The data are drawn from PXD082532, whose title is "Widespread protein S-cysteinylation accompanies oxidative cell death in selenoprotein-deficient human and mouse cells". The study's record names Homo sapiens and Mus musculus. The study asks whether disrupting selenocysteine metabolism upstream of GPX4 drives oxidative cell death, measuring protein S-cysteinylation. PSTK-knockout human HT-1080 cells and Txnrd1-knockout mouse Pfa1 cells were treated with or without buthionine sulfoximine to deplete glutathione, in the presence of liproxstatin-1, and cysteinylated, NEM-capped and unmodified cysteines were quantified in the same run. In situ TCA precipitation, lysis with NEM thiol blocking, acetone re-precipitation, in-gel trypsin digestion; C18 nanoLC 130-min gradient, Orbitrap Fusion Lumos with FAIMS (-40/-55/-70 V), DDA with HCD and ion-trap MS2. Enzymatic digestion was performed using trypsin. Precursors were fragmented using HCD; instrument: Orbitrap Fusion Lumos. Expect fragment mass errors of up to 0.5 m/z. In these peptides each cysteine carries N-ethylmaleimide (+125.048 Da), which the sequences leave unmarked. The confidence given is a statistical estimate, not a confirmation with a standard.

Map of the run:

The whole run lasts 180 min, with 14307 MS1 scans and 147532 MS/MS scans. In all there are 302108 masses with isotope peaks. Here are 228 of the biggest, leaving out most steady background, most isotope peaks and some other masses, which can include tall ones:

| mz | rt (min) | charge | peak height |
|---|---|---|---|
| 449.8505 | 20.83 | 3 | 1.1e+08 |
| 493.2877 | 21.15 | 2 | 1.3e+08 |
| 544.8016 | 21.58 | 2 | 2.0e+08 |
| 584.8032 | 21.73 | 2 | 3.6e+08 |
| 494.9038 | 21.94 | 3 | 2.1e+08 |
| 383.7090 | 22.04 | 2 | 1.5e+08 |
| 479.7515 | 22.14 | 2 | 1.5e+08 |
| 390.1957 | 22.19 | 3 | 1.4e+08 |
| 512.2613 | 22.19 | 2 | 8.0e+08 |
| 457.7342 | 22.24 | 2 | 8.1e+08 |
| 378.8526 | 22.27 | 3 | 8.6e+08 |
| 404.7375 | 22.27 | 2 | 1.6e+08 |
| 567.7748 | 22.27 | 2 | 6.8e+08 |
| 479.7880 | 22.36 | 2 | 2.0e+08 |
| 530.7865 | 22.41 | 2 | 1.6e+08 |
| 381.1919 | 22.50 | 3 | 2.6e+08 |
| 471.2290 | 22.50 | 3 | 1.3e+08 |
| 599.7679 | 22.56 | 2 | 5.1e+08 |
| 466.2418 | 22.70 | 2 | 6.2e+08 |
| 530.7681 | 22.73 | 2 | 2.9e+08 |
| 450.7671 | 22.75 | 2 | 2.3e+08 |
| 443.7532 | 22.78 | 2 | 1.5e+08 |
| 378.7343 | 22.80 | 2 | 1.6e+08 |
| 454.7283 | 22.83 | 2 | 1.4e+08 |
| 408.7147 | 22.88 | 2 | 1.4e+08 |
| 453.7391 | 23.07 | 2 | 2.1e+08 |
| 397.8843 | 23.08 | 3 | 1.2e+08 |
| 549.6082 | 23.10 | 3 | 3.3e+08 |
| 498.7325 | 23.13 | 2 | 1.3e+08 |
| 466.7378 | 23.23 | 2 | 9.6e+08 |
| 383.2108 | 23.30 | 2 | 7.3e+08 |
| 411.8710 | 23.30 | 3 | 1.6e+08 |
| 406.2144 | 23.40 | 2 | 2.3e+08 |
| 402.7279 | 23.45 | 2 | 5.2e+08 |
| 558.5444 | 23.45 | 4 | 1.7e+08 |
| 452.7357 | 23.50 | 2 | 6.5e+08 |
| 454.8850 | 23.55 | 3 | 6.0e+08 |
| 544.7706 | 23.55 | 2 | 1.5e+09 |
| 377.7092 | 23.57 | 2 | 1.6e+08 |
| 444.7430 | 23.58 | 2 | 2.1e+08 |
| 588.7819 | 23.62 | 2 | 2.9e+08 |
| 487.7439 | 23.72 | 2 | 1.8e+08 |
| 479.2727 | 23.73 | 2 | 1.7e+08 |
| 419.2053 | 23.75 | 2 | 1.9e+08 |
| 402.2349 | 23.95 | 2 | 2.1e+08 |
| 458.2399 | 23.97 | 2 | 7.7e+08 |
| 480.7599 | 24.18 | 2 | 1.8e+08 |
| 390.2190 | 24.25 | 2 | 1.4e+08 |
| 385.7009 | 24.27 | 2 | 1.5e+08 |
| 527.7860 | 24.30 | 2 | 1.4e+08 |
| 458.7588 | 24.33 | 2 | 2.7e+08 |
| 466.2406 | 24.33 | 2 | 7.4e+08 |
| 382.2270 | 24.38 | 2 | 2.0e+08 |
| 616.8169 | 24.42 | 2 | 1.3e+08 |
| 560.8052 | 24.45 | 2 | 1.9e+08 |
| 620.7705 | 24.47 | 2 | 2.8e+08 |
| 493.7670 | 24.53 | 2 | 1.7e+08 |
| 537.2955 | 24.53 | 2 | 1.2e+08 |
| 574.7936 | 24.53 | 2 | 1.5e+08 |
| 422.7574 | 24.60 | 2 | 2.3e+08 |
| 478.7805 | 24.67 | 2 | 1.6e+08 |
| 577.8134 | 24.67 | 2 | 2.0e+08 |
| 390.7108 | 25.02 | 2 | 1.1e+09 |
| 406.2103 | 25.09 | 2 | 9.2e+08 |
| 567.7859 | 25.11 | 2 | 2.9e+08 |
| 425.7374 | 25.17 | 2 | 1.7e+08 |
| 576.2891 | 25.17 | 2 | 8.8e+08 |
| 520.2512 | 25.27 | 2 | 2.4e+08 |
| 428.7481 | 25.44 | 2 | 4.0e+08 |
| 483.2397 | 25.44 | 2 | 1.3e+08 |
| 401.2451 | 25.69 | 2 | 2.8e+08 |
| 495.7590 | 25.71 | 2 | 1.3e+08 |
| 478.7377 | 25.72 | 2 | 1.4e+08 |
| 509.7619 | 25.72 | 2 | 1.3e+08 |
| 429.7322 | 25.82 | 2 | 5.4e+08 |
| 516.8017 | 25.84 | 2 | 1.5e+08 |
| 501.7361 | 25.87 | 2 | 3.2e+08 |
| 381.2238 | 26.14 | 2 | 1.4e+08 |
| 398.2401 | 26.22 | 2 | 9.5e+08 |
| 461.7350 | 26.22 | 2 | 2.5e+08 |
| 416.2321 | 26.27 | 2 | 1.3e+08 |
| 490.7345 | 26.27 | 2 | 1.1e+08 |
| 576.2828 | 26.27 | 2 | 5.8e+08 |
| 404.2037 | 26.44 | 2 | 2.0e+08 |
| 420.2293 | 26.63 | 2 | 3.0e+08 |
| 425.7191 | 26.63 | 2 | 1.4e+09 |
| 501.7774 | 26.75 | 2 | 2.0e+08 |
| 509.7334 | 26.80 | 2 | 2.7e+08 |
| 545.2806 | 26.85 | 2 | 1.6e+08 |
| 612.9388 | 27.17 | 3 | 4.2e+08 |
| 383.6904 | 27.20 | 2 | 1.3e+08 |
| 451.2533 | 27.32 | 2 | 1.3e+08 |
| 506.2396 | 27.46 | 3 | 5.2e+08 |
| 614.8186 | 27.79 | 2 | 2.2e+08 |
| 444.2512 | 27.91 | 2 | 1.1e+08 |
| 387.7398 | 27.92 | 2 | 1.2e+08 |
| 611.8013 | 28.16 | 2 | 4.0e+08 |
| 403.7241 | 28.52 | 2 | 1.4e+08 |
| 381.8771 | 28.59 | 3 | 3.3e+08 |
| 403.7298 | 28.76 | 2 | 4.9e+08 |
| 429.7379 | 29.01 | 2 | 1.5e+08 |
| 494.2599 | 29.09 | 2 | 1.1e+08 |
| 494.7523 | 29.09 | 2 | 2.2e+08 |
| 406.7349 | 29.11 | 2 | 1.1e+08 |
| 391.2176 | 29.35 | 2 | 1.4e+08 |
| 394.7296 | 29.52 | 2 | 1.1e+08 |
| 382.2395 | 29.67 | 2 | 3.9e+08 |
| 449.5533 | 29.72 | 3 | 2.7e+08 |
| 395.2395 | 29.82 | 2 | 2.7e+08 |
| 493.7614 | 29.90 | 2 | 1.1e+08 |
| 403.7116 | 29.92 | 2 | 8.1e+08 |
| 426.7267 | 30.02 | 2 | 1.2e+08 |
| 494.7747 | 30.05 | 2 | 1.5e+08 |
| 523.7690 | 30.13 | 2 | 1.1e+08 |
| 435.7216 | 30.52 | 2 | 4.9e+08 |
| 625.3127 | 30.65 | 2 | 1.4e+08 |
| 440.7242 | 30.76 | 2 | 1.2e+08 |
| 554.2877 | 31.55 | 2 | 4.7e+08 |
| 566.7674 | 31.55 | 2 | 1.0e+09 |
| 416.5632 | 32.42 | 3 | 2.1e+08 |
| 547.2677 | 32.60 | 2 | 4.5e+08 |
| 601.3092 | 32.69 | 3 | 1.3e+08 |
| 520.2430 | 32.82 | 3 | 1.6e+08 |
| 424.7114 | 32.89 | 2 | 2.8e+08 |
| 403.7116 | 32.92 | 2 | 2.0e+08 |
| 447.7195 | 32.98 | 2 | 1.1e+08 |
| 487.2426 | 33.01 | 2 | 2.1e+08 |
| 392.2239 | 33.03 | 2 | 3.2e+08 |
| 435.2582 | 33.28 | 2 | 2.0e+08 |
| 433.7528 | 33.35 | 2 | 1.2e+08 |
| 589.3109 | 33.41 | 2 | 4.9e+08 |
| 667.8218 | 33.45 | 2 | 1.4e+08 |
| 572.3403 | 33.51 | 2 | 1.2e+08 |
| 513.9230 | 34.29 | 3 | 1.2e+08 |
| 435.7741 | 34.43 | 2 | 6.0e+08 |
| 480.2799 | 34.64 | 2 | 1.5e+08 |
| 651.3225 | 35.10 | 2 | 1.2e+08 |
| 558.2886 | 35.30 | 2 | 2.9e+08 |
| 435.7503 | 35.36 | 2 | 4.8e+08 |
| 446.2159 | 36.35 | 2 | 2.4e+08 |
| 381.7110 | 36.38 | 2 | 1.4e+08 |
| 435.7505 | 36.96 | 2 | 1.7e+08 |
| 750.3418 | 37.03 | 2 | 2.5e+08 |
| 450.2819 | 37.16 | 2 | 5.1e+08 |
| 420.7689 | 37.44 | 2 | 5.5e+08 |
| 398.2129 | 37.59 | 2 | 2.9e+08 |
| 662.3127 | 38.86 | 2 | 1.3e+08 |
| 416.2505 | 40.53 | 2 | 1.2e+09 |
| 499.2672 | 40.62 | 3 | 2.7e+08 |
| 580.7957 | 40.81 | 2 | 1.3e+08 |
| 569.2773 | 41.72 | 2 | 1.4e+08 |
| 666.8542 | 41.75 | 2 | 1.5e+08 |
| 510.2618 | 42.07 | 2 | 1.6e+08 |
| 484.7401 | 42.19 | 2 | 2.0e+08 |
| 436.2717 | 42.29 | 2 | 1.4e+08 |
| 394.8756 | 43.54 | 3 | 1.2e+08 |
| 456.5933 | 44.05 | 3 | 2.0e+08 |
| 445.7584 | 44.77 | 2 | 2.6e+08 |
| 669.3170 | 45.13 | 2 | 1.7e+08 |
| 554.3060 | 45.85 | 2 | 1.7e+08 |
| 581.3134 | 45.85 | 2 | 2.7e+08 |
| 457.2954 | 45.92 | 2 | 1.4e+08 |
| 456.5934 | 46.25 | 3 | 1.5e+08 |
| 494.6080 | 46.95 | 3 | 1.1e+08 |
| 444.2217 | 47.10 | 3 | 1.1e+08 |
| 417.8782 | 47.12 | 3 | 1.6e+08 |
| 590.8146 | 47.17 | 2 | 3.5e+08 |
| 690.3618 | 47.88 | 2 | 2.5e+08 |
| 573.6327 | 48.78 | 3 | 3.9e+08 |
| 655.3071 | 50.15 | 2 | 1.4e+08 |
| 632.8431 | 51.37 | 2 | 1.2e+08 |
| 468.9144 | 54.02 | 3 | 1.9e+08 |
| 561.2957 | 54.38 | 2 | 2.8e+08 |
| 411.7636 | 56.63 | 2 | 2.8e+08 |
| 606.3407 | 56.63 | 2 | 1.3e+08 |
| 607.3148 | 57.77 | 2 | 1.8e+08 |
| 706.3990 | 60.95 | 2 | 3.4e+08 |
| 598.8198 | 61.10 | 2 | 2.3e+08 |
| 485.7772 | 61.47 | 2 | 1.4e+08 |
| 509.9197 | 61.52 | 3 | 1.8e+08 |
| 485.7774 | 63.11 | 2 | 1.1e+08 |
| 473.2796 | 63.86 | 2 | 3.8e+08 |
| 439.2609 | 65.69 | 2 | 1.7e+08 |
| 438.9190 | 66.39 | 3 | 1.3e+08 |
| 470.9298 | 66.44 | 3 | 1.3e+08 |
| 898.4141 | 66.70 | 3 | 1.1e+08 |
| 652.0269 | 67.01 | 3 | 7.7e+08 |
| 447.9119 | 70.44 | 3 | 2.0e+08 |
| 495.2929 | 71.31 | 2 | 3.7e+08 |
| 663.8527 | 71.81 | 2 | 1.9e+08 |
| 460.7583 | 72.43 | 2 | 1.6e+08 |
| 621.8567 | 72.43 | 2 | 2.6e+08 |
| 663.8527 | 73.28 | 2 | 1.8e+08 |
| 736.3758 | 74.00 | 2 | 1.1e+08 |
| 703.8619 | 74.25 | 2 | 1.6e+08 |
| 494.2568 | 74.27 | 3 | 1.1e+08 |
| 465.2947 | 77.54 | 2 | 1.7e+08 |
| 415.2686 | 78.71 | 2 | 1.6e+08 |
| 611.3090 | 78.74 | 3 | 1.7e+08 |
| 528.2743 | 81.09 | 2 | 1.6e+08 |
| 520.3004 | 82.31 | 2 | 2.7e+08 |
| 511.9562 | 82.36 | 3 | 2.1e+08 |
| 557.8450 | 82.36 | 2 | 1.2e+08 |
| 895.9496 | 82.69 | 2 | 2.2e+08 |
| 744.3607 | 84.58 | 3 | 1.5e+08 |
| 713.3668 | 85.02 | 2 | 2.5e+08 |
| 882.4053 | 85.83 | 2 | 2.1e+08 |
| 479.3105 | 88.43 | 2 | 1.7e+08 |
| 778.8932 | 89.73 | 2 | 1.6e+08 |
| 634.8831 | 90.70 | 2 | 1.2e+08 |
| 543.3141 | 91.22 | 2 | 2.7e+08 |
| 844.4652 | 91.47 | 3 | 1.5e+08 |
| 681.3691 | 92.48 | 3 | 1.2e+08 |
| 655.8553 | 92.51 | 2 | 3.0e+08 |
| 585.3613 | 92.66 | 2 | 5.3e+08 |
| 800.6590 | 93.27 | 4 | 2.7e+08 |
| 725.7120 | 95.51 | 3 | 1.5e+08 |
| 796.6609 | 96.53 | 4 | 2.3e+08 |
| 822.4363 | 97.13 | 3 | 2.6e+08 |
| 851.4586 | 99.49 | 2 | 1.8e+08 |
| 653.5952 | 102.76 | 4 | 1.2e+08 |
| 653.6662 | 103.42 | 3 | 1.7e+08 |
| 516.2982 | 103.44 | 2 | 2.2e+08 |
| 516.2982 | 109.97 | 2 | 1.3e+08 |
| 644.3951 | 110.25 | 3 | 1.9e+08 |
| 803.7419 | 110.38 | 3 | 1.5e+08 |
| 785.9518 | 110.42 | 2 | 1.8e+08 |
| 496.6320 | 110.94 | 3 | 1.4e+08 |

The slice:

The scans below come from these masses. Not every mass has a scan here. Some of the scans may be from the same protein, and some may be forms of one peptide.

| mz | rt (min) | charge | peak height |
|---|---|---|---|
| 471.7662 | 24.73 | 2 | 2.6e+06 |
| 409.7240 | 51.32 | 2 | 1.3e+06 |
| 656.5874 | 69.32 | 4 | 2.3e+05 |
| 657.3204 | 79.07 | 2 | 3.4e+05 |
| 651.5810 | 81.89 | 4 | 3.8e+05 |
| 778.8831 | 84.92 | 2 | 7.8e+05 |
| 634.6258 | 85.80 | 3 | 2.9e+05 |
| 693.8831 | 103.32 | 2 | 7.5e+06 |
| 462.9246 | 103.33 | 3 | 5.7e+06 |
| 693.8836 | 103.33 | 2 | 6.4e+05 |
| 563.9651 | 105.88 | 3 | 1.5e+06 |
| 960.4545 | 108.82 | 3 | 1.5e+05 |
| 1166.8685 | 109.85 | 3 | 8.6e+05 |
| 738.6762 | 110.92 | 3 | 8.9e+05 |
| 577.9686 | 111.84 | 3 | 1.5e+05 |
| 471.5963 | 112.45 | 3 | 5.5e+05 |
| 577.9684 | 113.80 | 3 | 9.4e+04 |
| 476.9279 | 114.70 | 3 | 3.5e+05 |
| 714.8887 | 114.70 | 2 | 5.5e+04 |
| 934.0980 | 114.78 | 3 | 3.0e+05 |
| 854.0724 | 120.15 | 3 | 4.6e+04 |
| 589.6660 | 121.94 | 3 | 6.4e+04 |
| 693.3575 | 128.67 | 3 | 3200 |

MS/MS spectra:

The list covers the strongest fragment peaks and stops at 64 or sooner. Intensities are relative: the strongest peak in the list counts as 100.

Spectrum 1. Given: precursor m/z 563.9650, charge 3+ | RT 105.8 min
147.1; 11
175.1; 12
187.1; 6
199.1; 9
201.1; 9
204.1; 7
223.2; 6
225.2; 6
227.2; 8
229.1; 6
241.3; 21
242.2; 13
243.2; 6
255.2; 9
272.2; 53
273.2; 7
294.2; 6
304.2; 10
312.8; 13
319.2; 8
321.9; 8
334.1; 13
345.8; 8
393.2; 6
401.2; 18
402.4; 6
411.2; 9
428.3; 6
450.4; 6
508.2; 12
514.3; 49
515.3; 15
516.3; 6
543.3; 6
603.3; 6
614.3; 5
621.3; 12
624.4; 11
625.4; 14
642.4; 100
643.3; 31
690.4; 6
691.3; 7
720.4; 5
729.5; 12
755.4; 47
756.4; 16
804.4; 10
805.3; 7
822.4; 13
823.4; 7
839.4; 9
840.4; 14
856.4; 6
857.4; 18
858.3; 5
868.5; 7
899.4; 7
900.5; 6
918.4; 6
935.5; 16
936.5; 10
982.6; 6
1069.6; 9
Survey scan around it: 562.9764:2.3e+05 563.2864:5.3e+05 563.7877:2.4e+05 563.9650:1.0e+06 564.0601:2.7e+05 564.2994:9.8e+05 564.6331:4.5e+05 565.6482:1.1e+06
Possible sequences:
  SSFADISNLLQIEPR: almost certain
Protein: Mitochondrial import receptor subunit TOM34 (TOMM34, Q15785, Homo sapiens)
Ion assignments:
147.1  a(2)
175.1  y(1) or b(2)
201.1  y(3)^2
255.2  y(2)-17
272.2  y(2)
294.2  a(3)
304.2  b(3)-18
321.9  y(5)^2
345.8  b(7)-18^2
393.2  b(4)
401.2  y(3)
508.2  b(5)
514.3  y(4)
515.3  y(4) isotope
603.3  b(6)-18
621.3  b(6)
624.4  y(5)-18
625.4  y(5)-17
642.4  y(5)
643.3  y(5) isotope
690.4  b(7)-18
755.4  y(6)
756.4  y(6) isotope
804.4  b(8)-18
822.4  b(8)
823.4  b(8) isotope
868.5  y(7)
918.4  b(9)-17
935.5  b(9)
936.5  b(9) isotope
982.6  y(8)
1069.6  y(9)

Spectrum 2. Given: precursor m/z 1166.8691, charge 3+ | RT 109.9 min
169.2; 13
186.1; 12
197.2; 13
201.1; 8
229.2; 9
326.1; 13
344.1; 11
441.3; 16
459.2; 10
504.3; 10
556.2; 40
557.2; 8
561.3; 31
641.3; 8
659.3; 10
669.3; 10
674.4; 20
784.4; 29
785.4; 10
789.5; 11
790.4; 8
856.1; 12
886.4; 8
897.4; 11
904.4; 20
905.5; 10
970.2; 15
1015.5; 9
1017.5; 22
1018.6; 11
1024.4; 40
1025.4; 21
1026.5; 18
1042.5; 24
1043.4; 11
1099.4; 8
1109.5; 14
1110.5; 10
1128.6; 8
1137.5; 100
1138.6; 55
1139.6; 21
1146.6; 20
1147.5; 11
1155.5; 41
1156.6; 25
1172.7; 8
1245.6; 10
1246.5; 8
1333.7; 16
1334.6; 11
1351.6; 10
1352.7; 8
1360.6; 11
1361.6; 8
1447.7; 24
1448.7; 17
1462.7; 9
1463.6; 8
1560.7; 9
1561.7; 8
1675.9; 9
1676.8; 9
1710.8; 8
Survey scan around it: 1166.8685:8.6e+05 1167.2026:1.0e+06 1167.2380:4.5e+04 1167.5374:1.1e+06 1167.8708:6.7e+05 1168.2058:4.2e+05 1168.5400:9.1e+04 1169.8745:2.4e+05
Possible sequences:
  EPWDGRDGELPVEDDIDLSDVELDDLGKDEL: almost certain
Protein: Protein disulfide-isomerase A6 (PDIA6, Q15084, Homo sapiens)
Ion assignments:
504.3  y(4)
561.3  y(5)
674.4  y(6)
789.5  y(7)
856.1  b(15)^2
886.4  y(8)-18
904.4  y(8)
905.5  y(8) isotope
970.2  b(17)^2
1017.5  y(9)
1018.6  y(9) isotope
1024.4  b(9)-18
1042.5  b(9)
1043.4  b(9) isotope
1128.6  y(10)-18
1137.5  b(10)-18
1138.6  b(10)-18 isotope
1146.6  y(10)
1147.5  y(10) isotope
1155.5  b(10)
1156.6  b(10) isotope
1172.7  y(21)^2
1245.6  y(11)
1246.5  y(11) isotope
1333.7  b(12)-18
1351.6  b(12)
1352.7  b(12) isotope
1360.6  y(12)
1361.6  y(12) isotope
1447.7  y(13)
1448.7  y(13) isotope
1462.7  b(13)-18
1463.6  b(13)-18 isotope
1560.7  y(14)
1561.7  y(14) isotope
1710.8  b(15)

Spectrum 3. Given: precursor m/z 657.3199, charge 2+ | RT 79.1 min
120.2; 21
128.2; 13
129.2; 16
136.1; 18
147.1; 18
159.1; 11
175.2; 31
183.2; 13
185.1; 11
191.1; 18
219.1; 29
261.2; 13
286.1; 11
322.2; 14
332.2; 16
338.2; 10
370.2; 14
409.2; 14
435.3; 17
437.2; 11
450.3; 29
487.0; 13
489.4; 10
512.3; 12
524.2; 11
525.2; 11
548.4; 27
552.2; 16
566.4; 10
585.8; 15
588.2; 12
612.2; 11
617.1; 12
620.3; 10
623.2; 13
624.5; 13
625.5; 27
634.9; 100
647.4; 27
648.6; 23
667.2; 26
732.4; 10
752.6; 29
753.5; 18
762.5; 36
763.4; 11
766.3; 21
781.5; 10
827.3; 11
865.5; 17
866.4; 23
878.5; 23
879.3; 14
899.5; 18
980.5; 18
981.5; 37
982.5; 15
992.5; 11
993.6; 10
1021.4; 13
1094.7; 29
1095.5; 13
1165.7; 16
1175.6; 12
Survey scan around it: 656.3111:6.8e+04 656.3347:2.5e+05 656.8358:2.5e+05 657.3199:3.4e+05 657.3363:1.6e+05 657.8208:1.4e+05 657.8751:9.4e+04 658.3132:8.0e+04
Possible sequences:
  CGEHDVLIFR: almost certain
Protein: Ras GTPase-activating protein nGAP (RASAL2, Q9UJF2, Homo sapiens)
Ion assignments:
120.2  immonium F
175.2  y(1)
286.1  b(2)
322.2  y(2)
435.3  y(3)
450.3  y(7)^2
524.2  a(4)
548.4  y(4)
552.2  b(4)
647.4  y(5)
667.2  b(5)
762.5  y(6)
763.4  y(6) isotope
766.3  b(6)
899.5  y(7)
992.5  b(8)

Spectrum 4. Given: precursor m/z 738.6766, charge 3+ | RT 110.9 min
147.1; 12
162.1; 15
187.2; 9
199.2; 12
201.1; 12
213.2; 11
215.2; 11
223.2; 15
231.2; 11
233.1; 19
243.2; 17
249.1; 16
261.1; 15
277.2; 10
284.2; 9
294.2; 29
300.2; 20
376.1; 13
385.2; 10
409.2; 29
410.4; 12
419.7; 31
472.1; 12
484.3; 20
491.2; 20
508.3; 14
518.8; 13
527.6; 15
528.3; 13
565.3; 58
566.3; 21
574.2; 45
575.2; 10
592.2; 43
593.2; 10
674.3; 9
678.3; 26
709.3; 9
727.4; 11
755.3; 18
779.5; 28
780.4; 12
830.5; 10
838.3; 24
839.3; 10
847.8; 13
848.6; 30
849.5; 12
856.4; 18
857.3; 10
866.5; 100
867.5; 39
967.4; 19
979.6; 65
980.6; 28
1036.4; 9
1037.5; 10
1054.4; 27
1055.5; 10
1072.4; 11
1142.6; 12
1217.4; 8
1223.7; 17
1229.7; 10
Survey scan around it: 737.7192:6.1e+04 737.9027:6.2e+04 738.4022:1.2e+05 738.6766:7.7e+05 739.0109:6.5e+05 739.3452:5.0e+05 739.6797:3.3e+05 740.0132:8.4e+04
Possible sequences:
  [Acetyl]-FADDTYTESYISTIGVDFK: highly likely
Protein: Ras-related protein Rab-1A (RAB1A, P62820, Homo sapiens) (or a close relative)
Ion assignments:
147.1  y(1)
162.1  a(1)
233.1  a(2)
243.2  b(2)-18
261.1  b(2)
277.2  y(2)-17
294.2  y(2)
376.1  b(3)
409.2  y(3)
491.2  b(4)
508.3  y(4)
565.3  y(5)
566.3  y(5) isotope
574.2  b(5)-18
575.2  b(5)-18 isotope
592.2  b(5)
593.2  b(5) isotope
678.3  y(6)
709.3  b(12)-18^2
755.3  b(6)
779.5  y(7)
780.4  y(7) isotope
838.3  b(7)-18
839.3  b(7)-18 isotope
856.4  b(7)
857.3  b(7) isotope
866.5  y(8)
867.5  y(8) isotope
967.4  b(8)-18
979.6  y(9)
980.6  y(9) isotope
1054.4  b(9)-18
1055.5  b(9)-18 isotope
1072.4  b(9)
1142.6  y(10)
1217.4  b(10)-18
1229.7  y(11)

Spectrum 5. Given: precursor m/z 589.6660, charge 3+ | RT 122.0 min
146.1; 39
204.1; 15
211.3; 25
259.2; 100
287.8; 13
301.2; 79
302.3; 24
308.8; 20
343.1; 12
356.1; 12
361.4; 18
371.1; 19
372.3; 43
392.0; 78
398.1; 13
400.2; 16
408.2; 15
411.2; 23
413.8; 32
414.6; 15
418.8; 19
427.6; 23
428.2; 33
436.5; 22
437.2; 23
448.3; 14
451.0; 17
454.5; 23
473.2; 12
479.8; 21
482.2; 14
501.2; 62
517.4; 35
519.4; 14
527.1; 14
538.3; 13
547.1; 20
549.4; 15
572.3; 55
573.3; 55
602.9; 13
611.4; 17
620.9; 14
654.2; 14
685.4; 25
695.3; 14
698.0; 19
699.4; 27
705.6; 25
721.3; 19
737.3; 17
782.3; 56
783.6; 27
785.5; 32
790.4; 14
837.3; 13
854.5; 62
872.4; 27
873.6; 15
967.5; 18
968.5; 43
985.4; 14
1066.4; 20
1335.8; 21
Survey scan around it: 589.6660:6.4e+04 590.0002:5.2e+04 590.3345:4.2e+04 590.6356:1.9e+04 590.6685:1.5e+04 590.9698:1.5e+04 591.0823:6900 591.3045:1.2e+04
Possible sequences:
  [Delta:H(2)C(2)]-LFLFHTSLPIAEAPGK: highly likely
Protein: Protein transport protein Sec24C (SEC24C, P53992, Homo sapiens)
Ion assignments:
204.1  y(2)
259.2  a(2)
301.2  y(3)
343.1  y(7)^2 or b(5)^2
372.3  y(4) or a(3)
392.0  y(8)^2
400.2  b(3)
437.2  b(7)^2
448.3  y(9)^2
501.2  y(5)
572.3  y(6)
685.4  y(7)
782.3  y(8) or b(14)^2
785.5  b(6)
854.5  b(7)-18
872.4  b(7)
873.6  b(7) isotope
967.5  b(8)-18
985.4  b(8)

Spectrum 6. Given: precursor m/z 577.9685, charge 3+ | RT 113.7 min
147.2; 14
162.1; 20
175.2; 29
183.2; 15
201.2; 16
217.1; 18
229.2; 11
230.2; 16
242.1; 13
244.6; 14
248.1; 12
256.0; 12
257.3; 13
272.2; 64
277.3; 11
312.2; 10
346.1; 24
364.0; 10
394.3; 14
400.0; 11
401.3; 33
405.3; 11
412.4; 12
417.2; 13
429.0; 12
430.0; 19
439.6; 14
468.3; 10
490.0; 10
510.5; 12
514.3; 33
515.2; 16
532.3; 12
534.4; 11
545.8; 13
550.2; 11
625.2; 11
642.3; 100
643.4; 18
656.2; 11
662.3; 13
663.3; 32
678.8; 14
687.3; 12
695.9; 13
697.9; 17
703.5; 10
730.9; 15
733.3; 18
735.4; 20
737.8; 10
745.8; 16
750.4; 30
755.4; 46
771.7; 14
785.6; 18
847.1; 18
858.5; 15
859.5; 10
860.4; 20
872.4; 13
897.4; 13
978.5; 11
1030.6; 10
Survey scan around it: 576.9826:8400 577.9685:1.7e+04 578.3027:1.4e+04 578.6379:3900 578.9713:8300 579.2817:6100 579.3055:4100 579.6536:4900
Relative to scan 1, this peptide measures about 42.01 Da heavier. Shared peaks include that scan's y(2), y(3), y(3)^2, y(4), y(5) and y(6). Moved by the same mass: scan 1's b(5) to 550.2, b(6) to 663.3.
Possible sequences:
  [Acetyl]-SSFADISNLLQIEPR: more likely than not
Protein: Mitochondrial import receptor subunit TOM34 (TOMM34, Q15785, Homo sapiens), if the peptide is right
Ion assignments:
175.2  y(1)
201.2  y(3)^2
217.1  b(2)
272.2  y(2)
401.3  y(3)
514.3  y(4)
532.3  b(5)-18
545.8  b(10)^2
550.2  b(5)
642.3  y(5)
643.4  y(5) isotope
663.3  b(6)
730.9  b(13)^2
750.4  b(7)
755.4  y(6)

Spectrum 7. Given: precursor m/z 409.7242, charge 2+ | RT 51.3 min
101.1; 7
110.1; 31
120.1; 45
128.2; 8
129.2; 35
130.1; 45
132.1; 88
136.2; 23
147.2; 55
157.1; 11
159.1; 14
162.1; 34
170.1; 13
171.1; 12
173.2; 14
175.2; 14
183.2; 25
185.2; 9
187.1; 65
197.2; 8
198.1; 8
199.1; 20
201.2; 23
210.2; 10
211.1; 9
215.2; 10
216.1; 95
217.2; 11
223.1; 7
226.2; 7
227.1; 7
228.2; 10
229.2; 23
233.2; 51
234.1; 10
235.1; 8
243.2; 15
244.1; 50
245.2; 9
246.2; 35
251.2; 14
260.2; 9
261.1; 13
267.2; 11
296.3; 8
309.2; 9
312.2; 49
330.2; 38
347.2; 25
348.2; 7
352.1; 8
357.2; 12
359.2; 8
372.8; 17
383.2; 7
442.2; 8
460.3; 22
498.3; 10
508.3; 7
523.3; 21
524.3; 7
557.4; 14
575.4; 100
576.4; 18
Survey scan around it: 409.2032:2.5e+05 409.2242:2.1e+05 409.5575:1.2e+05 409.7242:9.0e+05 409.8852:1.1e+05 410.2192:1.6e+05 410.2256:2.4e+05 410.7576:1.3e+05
Possible sequences: no reliable match

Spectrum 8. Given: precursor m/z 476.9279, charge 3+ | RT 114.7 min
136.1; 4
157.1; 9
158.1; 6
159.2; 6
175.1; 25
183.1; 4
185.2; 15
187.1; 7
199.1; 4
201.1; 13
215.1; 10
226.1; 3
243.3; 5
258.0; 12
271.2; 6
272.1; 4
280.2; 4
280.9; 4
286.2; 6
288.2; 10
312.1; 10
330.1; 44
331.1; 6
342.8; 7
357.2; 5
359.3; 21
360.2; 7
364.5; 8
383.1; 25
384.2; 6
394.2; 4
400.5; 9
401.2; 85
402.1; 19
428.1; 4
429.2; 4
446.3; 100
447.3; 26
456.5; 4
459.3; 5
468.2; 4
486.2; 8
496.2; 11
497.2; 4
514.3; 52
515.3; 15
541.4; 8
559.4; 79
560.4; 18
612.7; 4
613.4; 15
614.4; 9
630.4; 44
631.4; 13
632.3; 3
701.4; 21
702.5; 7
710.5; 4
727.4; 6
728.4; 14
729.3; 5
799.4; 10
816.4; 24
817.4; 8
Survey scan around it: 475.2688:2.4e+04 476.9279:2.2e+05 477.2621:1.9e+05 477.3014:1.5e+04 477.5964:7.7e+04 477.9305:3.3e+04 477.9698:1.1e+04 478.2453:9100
Possible sequences:
  [Acetyl]-TGEAIVDAALSALR: highly likely
Protein: Protein disulfide-isomerase A6 (PDIA6, Q15084, Homo sapiens)
Ion assignments:
157.1  y(1)-18
175.1  y(1)
183.1  b(2)-18
201.1  b(2)
280.2  y(5)^2
288.2  y(2)
312.1  b(3)-18
330.1  b(3)
359.3  y(3)
360.2  y(3) isotope
383.1  b(4)-18
384.2  b(4)-18 isotope
401.2  b(4)
402.1  b(4) isotope
446.3  y(4)
447.3  y(4) isotope
486.2  a(5)
496.2  b(5)-18
497.2  b(5)-18 isotope
514.3  b(5)
515.3  b(5) isotope
559.4  y(5)
560.4  y(5) isotope
613.4  b(6)
630.4  y(6)
631.4  y(6) isotope
701.4  y(7)
702.5  y(7) isotope
728.4  b(7)
729.3  b(7) isotope
799.4  b(8)
816.4  y(8)
817.4  y(8) isotope

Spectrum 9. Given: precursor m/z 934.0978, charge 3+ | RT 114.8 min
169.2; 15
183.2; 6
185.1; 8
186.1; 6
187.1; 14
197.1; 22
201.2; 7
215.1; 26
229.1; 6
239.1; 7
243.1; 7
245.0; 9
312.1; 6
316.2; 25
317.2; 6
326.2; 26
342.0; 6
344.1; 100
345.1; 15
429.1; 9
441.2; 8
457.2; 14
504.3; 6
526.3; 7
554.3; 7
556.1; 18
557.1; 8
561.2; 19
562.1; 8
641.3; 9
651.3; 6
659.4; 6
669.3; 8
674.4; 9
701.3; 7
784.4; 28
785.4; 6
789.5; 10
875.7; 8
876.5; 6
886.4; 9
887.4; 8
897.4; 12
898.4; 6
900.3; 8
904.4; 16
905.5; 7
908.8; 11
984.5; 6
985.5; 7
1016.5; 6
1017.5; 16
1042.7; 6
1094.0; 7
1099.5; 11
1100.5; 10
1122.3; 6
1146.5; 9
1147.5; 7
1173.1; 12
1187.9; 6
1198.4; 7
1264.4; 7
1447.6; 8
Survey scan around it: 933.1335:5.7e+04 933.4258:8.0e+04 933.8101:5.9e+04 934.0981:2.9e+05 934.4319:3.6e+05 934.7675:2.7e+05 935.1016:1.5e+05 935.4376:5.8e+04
Compared with scan 2, the neutral mass is about 698.31 Da lighter. The peaks in common include scan 2's y(4), y(5), y(6), y(7), y(8), y(9), y(10) and y(13). Moved by the same mass: scan 2's b(9) to 344.1 (b(3) here), b(10) to 457.2 (b(4) here).
Possible sequences:
  [Acetyl]-DGELPVEDDIDLSDVELDDLGKDEL: highly likely
Protein: Protein disulfide-isomerase A6 (PDIA6, Q15084, Homo sapiens)
Ion assignments:
187.1  a(2)
197.1  b(2)-18
215.1  b(2)
229.1  b(4)^2
243.1  y(2)-18
316.2  a(3)
326.2  b(3)-18
344.1  b(3)
429.1  a(4)
457.2  b(4)
504.3  y(4)
526.3  a(5)
554.3  b(5)
561.2  y(5)
562.1  y(5) isotope
674.4  y(6)
789.5  y(7)
897.4  b(8)
898.4  b(8) isotope
904.4  y(8)
905.5  y(8) isotope
984.5  a(9)
1017.5  y(9)
1146.5  y(10)
1147.5  y(10) isotope
1447.6  y(13)

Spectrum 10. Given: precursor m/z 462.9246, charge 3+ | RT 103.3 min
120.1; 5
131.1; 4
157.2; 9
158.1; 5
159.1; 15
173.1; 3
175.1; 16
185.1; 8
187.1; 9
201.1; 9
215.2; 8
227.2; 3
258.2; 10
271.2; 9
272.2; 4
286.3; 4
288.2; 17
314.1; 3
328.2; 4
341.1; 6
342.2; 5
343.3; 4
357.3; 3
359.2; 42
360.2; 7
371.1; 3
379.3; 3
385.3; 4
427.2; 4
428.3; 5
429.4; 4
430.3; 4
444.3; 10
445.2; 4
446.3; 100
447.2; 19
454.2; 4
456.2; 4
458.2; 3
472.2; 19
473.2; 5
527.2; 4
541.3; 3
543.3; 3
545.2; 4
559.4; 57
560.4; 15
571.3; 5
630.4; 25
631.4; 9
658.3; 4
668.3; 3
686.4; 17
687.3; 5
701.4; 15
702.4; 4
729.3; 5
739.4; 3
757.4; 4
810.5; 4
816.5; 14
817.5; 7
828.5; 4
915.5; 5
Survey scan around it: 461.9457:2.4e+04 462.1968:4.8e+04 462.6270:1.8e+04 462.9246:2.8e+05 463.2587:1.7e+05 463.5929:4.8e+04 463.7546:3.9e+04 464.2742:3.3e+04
Relative to scan 8, this peptide measures about 42.01 Da lighter. Recurring here: that scan's y(1), y(2), y(4), y(5), y(6), y(7) and y(8). Shifted by that mass: that scan's b(2) to 159.1, b(5) to 472.2, b(6) to 571.3, b(7) to 686.4, b(8) to 757.4.
Possible sequences:
  TGEAIVDAALSALR: almost certain
Protein: Protein disulfide-isomerase A6 (PDIA6, Q15084, Homo sapiens)
Ion assignments:
131.1  a(2)
157.2  y(1)-18
159.1  b(2)
175.1  y(1)
271.2  y(2)-17
288.2  y(2)
341.1  b(4)-18
359.2  y(3) or b(4)
379.3  b(8)^2
428.3  y(4)-18
444.3  a(5)
446.3  y(4)
447.2  y(4) isotope
454.2  b(5)-18
472.2  b(5)
473.2  b(5) isotope
559.4  y(5)
560.4  y(5) isotope
571.3  b(6)
630.4  y(6)
631.4  y(6) isotope
668.3  b(7)-18
686.4  b(7)
687.3  b(7) isotope
701.4  y(7)
702.4  y(7) isotope
739.4  b(8)-18
757.4  b(8)
816.5  y(8)
817.5  y(8) isotope
828.5  b(9)
915.5  y(9)

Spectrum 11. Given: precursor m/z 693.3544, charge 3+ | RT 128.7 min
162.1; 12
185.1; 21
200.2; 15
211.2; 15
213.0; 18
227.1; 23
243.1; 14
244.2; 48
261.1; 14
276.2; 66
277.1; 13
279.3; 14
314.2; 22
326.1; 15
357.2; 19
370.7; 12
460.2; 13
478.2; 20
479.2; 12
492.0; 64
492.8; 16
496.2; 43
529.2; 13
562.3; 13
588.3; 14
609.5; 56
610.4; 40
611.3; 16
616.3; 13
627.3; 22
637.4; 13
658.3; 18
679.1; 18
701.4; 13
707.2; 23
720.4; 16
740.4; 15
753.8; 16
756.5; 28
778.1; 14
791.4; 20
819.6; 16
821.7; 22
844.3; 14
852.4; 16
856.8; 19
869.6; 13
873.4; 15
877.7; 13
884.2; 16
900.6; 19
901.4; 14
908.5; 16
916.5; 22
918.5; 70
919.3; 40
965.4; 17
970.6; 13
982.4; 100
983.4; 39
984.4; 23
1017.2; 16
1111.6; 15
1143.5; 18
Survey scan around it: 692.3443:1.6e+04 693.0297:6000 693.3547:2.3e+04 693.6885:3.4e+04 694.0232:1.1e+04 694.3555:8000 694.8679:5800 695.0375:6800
Possible sequences:
  [Acetyl]-AVITSLLDQIPEM[Oxidation]FADTR: more likely than not
Protein: Protein transport protein Sec24C (SEC24C, P53992, Homo sapiens), if the peptide is right
Ion assignments:
185.1  a(2)
213.0  b(2)
276.2  y(2)
326.1  b(3)
492.0  y(8)^2 or b(9)^2
496.2  b(5)-18
609.5  y(5)
627.3  b(6)
740.4  b(7)
756.5  y(6)
844.3  b(15)^2
965.4  y(8)-17 or b(9)-18
982.4  y(8)
983.4  y(8) isotope

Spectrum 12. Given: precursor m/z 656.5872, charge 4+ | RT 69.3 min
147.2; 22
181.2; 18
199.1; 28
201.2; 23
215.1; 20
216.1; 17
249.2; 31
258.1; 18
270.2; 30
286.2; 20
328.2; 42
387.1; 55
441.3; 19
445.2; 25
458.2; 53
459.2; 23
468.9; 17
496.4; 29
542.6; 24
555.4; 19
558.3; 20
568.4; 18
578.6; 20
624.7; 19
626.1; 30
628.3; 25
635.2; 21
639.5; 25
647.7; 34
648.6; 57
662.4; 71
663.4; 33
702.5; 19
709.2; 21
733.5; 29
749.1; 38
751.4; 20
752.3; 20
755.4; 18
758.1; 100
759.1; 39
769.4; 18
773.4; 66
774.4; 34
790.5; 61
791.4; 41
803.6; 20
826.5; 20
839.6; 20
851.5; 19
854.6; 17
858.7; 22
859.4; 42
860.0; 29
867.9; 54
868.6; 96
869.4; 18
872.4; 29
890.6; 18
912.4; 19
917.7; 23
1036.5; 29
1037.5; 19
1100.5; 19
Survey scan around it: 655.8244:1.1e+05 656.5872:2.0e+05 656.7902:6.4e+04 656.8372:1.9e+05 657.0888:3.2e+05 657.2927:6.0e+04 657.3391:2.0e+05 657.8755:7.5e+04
Possible sequences:
  [Acetyl]-VGAVDADKHHSLGGQYGVQGFPTIK: more likely than not
Protein: Protein disulfide-isomerase A6 (PDIA6, Q15084, Homo sapiens), if the peptide is right
Ion assignments:
147.2  y(1)
181.2  b(2)-18 or y(3)^2
199.1  b(2)
270.2  b(3)
441.3  y(4)-17
458.2  y(4)
459.2  y(4) isotope
555.4  b(6) or y(10)^2
647.7  y(12)^2
662.4  y(6)
663.4  y(6) isotope
755.4  b(22)^3
758.1  b(15)^2
790.5  y(7)
839.6  b(16)^2
867.9  b(17)^2
917.7  b(18)^2

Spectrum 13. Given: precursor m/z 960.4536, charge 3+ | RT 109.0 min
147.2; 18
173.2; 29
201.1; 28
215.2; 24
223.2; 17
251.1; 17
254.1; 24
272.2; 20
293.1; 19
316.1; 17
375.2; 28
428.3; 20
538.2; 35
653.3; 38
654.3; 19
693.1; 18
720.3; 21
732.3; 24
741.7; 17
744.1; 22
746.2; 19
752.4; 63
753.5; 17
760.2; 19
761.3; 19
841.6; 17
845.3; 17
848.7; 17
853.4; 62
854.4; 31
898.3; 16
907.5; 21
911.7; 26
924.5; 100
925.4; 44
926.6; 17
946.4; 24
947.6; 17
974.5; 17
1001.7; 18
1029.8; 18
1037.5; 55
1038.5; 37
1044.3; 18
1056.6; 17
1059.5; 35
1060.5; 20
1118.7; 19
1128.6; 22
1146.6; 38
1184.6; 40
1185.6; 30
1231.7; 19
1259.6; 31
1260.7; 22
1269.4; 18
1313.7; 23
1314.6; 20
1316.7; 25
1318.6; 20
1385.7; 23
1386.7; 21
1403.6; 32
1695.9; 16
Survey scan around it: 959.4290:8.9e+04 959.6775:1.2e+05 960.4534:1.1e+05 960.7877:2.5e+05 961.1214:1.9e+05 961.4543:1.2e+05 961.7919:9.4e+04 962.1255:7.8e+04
Possible sequences:
  VDAYDRPELSLGSYEFLATVDYCK: almost certain
Protein: Protein transport protein Sec24C (SEC24C, P53992, Homo sapiens)
Ion assignments:
147.2  y(1)
215.2  b(2)
375.2  y(2)
538.2  y(3)
653.3  y(4)
654.3  y(4) isotope
720.3  b(6)
752.4  y(5)
753.5  y(5) isotope
848.7  b(15)^2
853.4  y(6)
854.4  y(6) isotope
907.5  y(7)-17
924.5  y(7)
925.4  y(7) isotope
946.4  b(8)
947.6  b(8) isotope
1037.5  y(8)
1038.5  y(8) isotope
1059.5  b(9)
1060.5  b(9) isotope
1128.6  b(10)-18
1146.6  b(10)
1184.6  y(9)
1185.6  y(9) isotope
1231.7  a(11)
1259.6  b(11)
1260.7  b(11) isotope
1313.7  y(10)
1314.6  y(10) isotope
1316.7  b(12)
1385.7  b(13)-18
1386.7  b(13)-18 isotope
1403.6  b(13)
1695.9  b(15)

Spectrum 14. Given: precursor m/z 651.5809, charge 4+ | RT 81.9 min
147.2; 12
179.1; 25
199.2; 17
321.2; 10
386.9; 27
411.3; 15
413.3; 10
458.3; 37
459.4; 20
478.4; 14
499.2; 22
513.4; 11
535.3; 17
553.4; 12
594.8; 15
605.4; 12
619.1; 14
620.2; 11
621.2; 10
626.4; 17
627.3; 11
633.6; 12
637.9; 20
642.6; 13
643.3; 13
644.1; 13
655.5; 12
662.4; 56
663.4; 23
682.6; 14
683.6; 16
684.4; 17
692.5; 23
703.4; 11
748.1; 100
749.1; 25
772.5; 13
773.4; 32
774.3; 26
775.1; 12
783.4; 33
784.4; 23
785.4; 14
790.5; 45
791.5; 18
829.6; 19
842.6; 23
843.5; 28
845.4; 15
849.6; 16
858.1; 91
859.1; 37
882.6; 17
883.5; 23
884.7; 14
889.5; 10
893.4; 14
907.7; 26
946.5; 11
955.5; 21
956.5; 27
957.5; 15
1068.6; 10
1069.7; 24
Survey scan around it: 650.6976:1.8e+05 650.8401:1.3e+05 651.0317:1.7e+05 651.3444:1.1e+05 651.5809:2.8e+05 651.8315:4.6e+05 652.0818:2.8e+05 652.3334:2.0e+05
Possible sequences: unidentified

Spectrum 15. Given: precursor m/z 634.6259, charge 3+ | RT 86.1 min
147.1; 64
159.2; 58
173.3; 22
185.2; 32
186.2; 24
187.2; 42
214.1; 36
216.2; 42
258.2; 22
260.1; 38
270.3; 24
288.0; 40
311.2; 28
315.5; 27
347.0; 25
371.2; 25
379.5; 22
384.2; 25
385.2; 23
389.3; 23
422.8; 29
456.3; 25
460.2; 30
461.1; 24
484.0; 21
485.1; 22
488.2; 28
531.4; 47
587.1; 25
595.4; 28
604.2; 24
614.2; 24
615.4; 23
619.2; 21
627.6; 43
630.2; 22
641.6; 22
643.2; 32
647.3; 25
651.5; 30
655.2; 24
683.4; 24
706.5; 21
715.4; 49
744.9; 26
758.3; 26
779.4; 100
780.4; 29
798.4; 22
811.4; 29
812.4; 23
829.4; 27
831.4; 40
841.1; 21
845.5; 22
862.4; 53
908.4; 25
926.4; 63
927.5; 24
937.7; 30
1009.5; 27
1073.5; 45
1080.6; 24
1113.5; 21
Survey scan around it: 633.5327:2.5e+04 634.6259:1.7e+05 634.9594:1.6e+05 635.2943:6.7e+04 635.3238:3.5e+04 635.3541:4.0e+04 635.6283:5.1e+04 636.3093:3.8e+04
Possible sequences:
  N[Deamidated]ATNVEQSFMTM[Oxidation]AAEIK: highly likely
Protein: Ras-related protein Rab-1A (RAB1A, P62820, Homo sapiens)
Ion assignments:
147.1  y(1)
159.2  a(2)
187.2  b(2)
260.1  y(2) or a(3)
288.0  b(3)
384.2  b(4)-18
389.3  y(3)
460.2  y(4)
531.4  y(5)
630.2  b(6)
758.3  b(7)
779.4  y(7)
780.4  y(7) isotope
845.5  b(8)

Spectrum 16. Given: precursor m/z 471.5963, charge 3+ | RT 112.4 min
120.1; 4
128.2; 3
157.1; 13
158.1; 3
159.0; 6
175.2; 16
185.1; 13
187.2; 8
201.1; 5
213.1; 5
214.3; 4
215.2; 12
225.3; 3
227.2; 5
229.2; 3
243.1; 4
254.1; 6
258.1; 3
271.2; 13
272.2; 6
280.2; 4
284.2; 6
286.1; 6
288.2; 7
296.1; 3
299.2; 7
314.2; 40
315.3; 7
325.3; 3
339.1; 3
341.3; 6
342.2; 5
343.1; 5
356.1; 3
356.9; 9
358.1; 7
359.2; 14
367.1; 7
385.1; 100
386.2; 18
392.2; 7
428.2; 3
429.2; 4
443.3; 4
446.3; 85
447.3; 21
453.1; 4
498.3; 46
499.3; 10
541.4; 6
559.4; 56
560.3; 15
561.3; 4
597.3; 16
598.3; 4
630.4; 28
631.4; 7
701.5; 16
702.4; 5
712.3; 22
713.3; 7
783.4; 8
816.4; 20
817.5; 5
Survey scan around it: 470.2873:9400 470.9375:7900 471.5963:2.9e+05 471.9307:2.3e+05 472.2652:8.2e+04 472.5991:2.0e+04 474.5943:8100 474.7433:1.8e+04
Against scan 10, this peptide measures about 26.02 Da heavier. The peaks in common include that scan's y(1), y(2), y(4), y(5), y(6), y(7) and y(8). Shifted by that mass: scan 10's b(2) to 185.1, b(5) to 498.3, b(6) to 597.3, b(7) to 712.3, b(8) to 783.4.
Possible sequences:
  [Delta:H(2)C(2)]-TGEAIVDAALSALR: highly likely
Protein: Protein disulfide-isomerase A6 (PDIA6, Q15084, Homo sapiens)
Ion assignments:
128.2  b(1)
157.1  a(2) or y(1)-18
175.2  y(1)
185.1  b(2)
271.2  y(2)-17
288.2  y(2)
296.1  b(3)-18
314.2  b(3)
341.3  y(3)-18
356.9  b(7)^2
359.2  y(3)
367.1  b(4)-18
385.1  b(4)
386.2  b(4) isotope
392.2  b(8)^2
446.3  y(4)
447.3  y(4) isotope
498.3  b(5)
499.3  b(5) isotope
559.4  y(5)
560.3  y(5) isotope
597.3  b(6)
598.3  b(6) isotope
630.4  y(6)
631.4  y(6) isotope
701.5  y(7)
702.4  y(7) isotope
712.3  b(7)
713.3  b(7) isotope
783.4  b(8)
816.4  y(8)
817.5  y(8) isotope

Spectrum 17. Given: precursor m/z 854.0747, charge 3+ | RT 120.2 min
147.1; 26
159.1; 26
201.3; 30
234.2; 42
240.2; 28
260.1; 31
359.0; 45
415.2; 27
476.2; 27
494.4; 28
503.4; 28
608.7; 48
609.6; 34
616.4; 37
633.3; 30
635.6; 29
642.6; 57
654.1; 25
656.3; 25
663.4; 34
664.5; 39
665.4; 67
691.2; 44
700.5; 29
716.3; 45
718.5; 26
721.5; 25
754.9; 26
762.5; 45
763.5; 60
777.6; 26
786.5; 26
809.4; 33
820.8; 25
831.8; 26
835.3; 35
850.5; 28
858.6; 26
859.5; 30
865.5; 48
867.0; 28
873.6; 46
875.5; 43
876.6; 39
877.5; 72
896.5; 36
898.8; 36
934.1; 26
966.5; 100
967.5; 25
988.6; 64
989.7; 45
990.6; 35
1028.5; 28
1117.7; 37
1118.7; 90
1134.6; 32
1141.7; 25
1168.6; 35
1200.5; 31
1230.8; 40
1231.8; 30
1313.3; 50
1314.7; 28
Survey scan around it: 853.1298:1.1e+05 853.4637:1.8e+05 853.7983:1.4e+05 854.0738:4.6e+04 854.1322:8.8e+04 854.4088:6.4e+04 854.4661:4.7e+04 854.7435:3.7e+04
Possible sequences: unknown

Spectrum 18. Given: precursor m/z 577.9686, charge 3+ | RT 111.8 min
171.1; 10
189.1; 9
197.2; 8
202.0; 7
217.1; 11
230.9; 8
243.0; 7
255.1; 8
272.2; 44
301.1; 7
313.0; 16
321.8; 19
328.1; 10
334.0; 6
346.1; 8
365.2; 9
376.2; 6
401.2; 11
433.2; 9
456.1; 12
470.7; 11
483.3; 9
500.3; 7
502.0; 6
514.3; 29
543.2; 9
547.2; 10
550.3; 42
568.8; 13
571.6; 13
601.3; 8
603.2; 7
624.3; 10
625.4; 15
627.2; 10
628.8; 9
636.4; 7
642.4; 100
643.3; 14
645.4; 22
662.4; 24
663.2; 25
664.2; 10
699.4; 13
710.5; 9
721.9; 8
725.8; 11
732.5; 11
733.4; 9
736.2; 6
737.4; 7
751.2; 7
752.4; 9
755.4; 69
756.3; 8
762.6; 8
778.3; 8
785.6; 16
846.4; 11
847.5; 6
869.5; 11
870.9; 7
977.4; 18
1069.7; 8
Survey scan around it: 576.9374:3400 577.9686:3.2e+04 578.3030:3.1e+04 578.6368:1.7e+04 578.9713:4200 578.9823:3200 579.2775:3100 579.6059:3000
Relative to scan 1, the neutral mass is about 42.01 Da heavier. Shared peaks include that scan's y(2), y(3), y(4), y(5), y(5)^2, y(6) and y(9). Moved by the same mass: that scan's b(5) to 550.3, b(6) to 663.2, b(9) to 977.4.
Possible sequences:
  [Acetyl]-SSFADISNLLQIEPR: highly likely
Protein: Mitochondrial import receptor subunit TOM34 (TOMM34, Q15785, Homo sapiens)
Ion assignments:
189.1  a(2)
217.1  b(2)
272.2  y(2)
321.8  y(5)^2
346.1  b(3)-18
376.2  b(7)^2
401.2  y(3)
514.3  y(4)
550.3  b(5)
642.4  y(5)
643.3  y(5) isotope
645.4  b(6)-18
663.2  b(6)
664.2  b(6) isotope
721.9  b(13)-18^2
737.4  y(6)-18
755.4  y(6)
756.3  y(6) isotope
846.4  b(8)-18
847.5  b(8)-18 isotope
977.4  b(9)
1069.7  y(9)

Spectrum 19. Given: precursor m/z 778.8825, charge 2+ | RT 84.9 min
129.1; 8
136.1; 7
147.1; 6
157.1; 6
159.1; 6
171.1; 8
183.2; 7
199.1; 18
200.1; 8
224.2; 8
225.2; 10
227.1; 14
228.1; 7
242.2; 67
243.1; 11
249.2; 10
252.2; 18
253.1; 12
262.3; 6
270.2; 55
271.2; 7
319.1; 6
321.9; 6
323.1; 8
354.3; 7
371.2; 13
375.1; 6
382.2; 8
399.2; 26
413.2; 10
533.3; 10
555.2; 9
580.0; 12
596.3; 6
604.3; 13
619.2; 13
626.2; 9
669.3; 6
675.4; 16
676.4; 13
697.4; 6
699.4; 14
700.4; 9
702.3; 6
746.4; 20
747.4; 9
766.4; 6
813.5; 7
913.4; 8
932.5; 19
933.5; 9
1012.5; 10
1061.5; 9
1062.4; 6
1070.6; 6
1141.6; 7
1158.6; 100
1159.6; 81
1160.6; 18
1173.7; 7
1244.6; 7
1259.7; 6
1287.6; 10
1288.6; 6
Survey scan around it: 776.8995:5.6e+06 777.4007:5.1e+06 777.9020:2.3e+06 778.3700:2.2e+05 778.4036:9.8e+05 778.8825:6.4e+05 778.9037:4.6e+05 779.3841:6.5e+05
Possible sequences:
  [Acetyl]-NLEPEWAAAASEVK: more likely than not
Protein: Protein disulfide-isomerase A6 (PDIA6, Q15084, Homo sapiens), if the peptide is right
Ion assignments:
129.1  a(1) or y(1)-18
147.1  y(1)
157.1  b(1)
159.1  immonium W
242.2  a(2)
252.2  b(2)-18
270.2  b(2)
371.2  a(3)
375.1  y(3)
382.2  b(3)-17
399.2  b(3)
533.3  y(5)
580.0  y(11)^2
604.3  y(6)
675.4  y(7)
746.4  y(8)
747.4  y(8) isotope
932.5  y(9)
933.5  y(9) isotope
1061.5  y(10)
1062.4  y(10) isotope
1141.6  y(11)-17
1158.6  y(11)
1159.6  y(11) isotope
1287.6  y(12)
1288.6  y(12) isotope

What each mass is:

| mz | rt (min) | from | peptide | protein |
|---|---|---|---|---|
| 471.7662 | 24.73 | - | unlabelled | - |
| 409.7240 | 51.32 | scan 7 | unlabelled | - |
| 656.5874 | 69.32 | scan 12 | [Acetyl]-VGAVDADKHHSLGGQYGVQGFPTIK (uncertain) | PDIA6, if the peptide is right |
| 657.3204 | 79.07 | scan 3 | CGEHDVLIFR | RASAL2 |
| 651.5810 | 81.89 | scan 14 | unlabelled | - |
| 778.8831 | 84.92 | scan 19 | [Acetyl]-NLEPEWAAAASEVK (uncertain) | PDIA6, if the peptide is right |
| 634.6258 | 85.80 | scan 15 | N[Deamidated]ATNVEQSFMTM[Oxidation]AAEIK | RAB1A |
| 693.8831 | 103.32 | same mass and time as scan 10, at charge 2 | TGEAIVDAALSALR | PDIA6 |
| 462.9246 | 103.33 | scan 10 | TGEAIVDAALSALR | PDIA6 |
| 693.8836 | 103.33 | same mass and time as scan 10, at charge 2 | TGEAIVDAALSALR | PDIA6 |
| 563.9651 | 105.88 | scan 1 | SSFADISNLLQIEPR | TOMM34 |
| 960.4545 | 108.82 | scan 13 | VDAYDRPELSLGSYEFLATVDYCK | SEC24C |
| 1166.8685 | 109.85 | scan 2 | EPWDGRDGELPVEDDIDLSDVELDDLGKDEL | PDIA6 |
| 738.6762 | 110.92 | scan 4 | [Acetyl]-FADDTYTESYISTIGVDFK | RAB1A (or a close relative) |
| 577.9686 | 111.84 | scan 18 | [Acetyl]-SSFADISNLLQIEPR | TOMM34 |
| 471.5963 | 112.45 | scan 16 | [Delta:H(2)C(2)]-TGEAIVDAALSALR | PDIA6 |
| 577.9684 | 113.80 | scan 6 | [Acetyl]-SSFADISNLLQIEPR (uncertain) | TOMM34, if the peptide is right |
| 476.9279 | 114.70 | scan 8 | [Acetyl]-TGEAIVDAALSALR | PDIA6 |
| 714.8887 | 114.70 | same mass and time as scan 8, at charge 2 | [Acetyl]-TGEAIVDAALSALR | PDIA6 |
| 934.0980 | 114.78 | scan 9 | [Acetyl]-DGELPVEDDIDLSDVELDDLGKDEL | PDIA6 |
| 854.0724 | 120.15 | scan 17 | unlabelled | - |
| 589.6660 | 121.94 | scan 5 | [Delta:H(2)C(2)]-LFLFHTSLPIAEAPGK | SEC24C |
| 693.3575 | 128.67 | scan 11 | [Acetyl]-AVITSLLDQIPEM[Oxidation]FADTR (uncertain) | SEC24C, if the peptide is right |

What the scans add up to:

- Scans 2, 8, 9, 10 and 16: 3 peptides of Protein disulfide-isomerase A6 (PDIA6, Q15084, Homo sapiens). These scans cover residues 119-132 and 410-440 of its 440 residues. Scans 12 and 19 may belong here too.
- Scans 4 and 15: 2 peptides of Ras-related protein Rab-1A (RAB1A, P62820, Homo sapiens). These scans cover residues 31-49 and 157-173 of its 205 residues. 1 of the peptides could also come from a close relative.
- Scans 5 and 13: 2 peptides of Protein transport protein Sec24C (SEC24C, P53992, Homo sapiens). These scans cover residues 471-494 and 639-654 of its 1094 residues. Scan 11 may belong here too.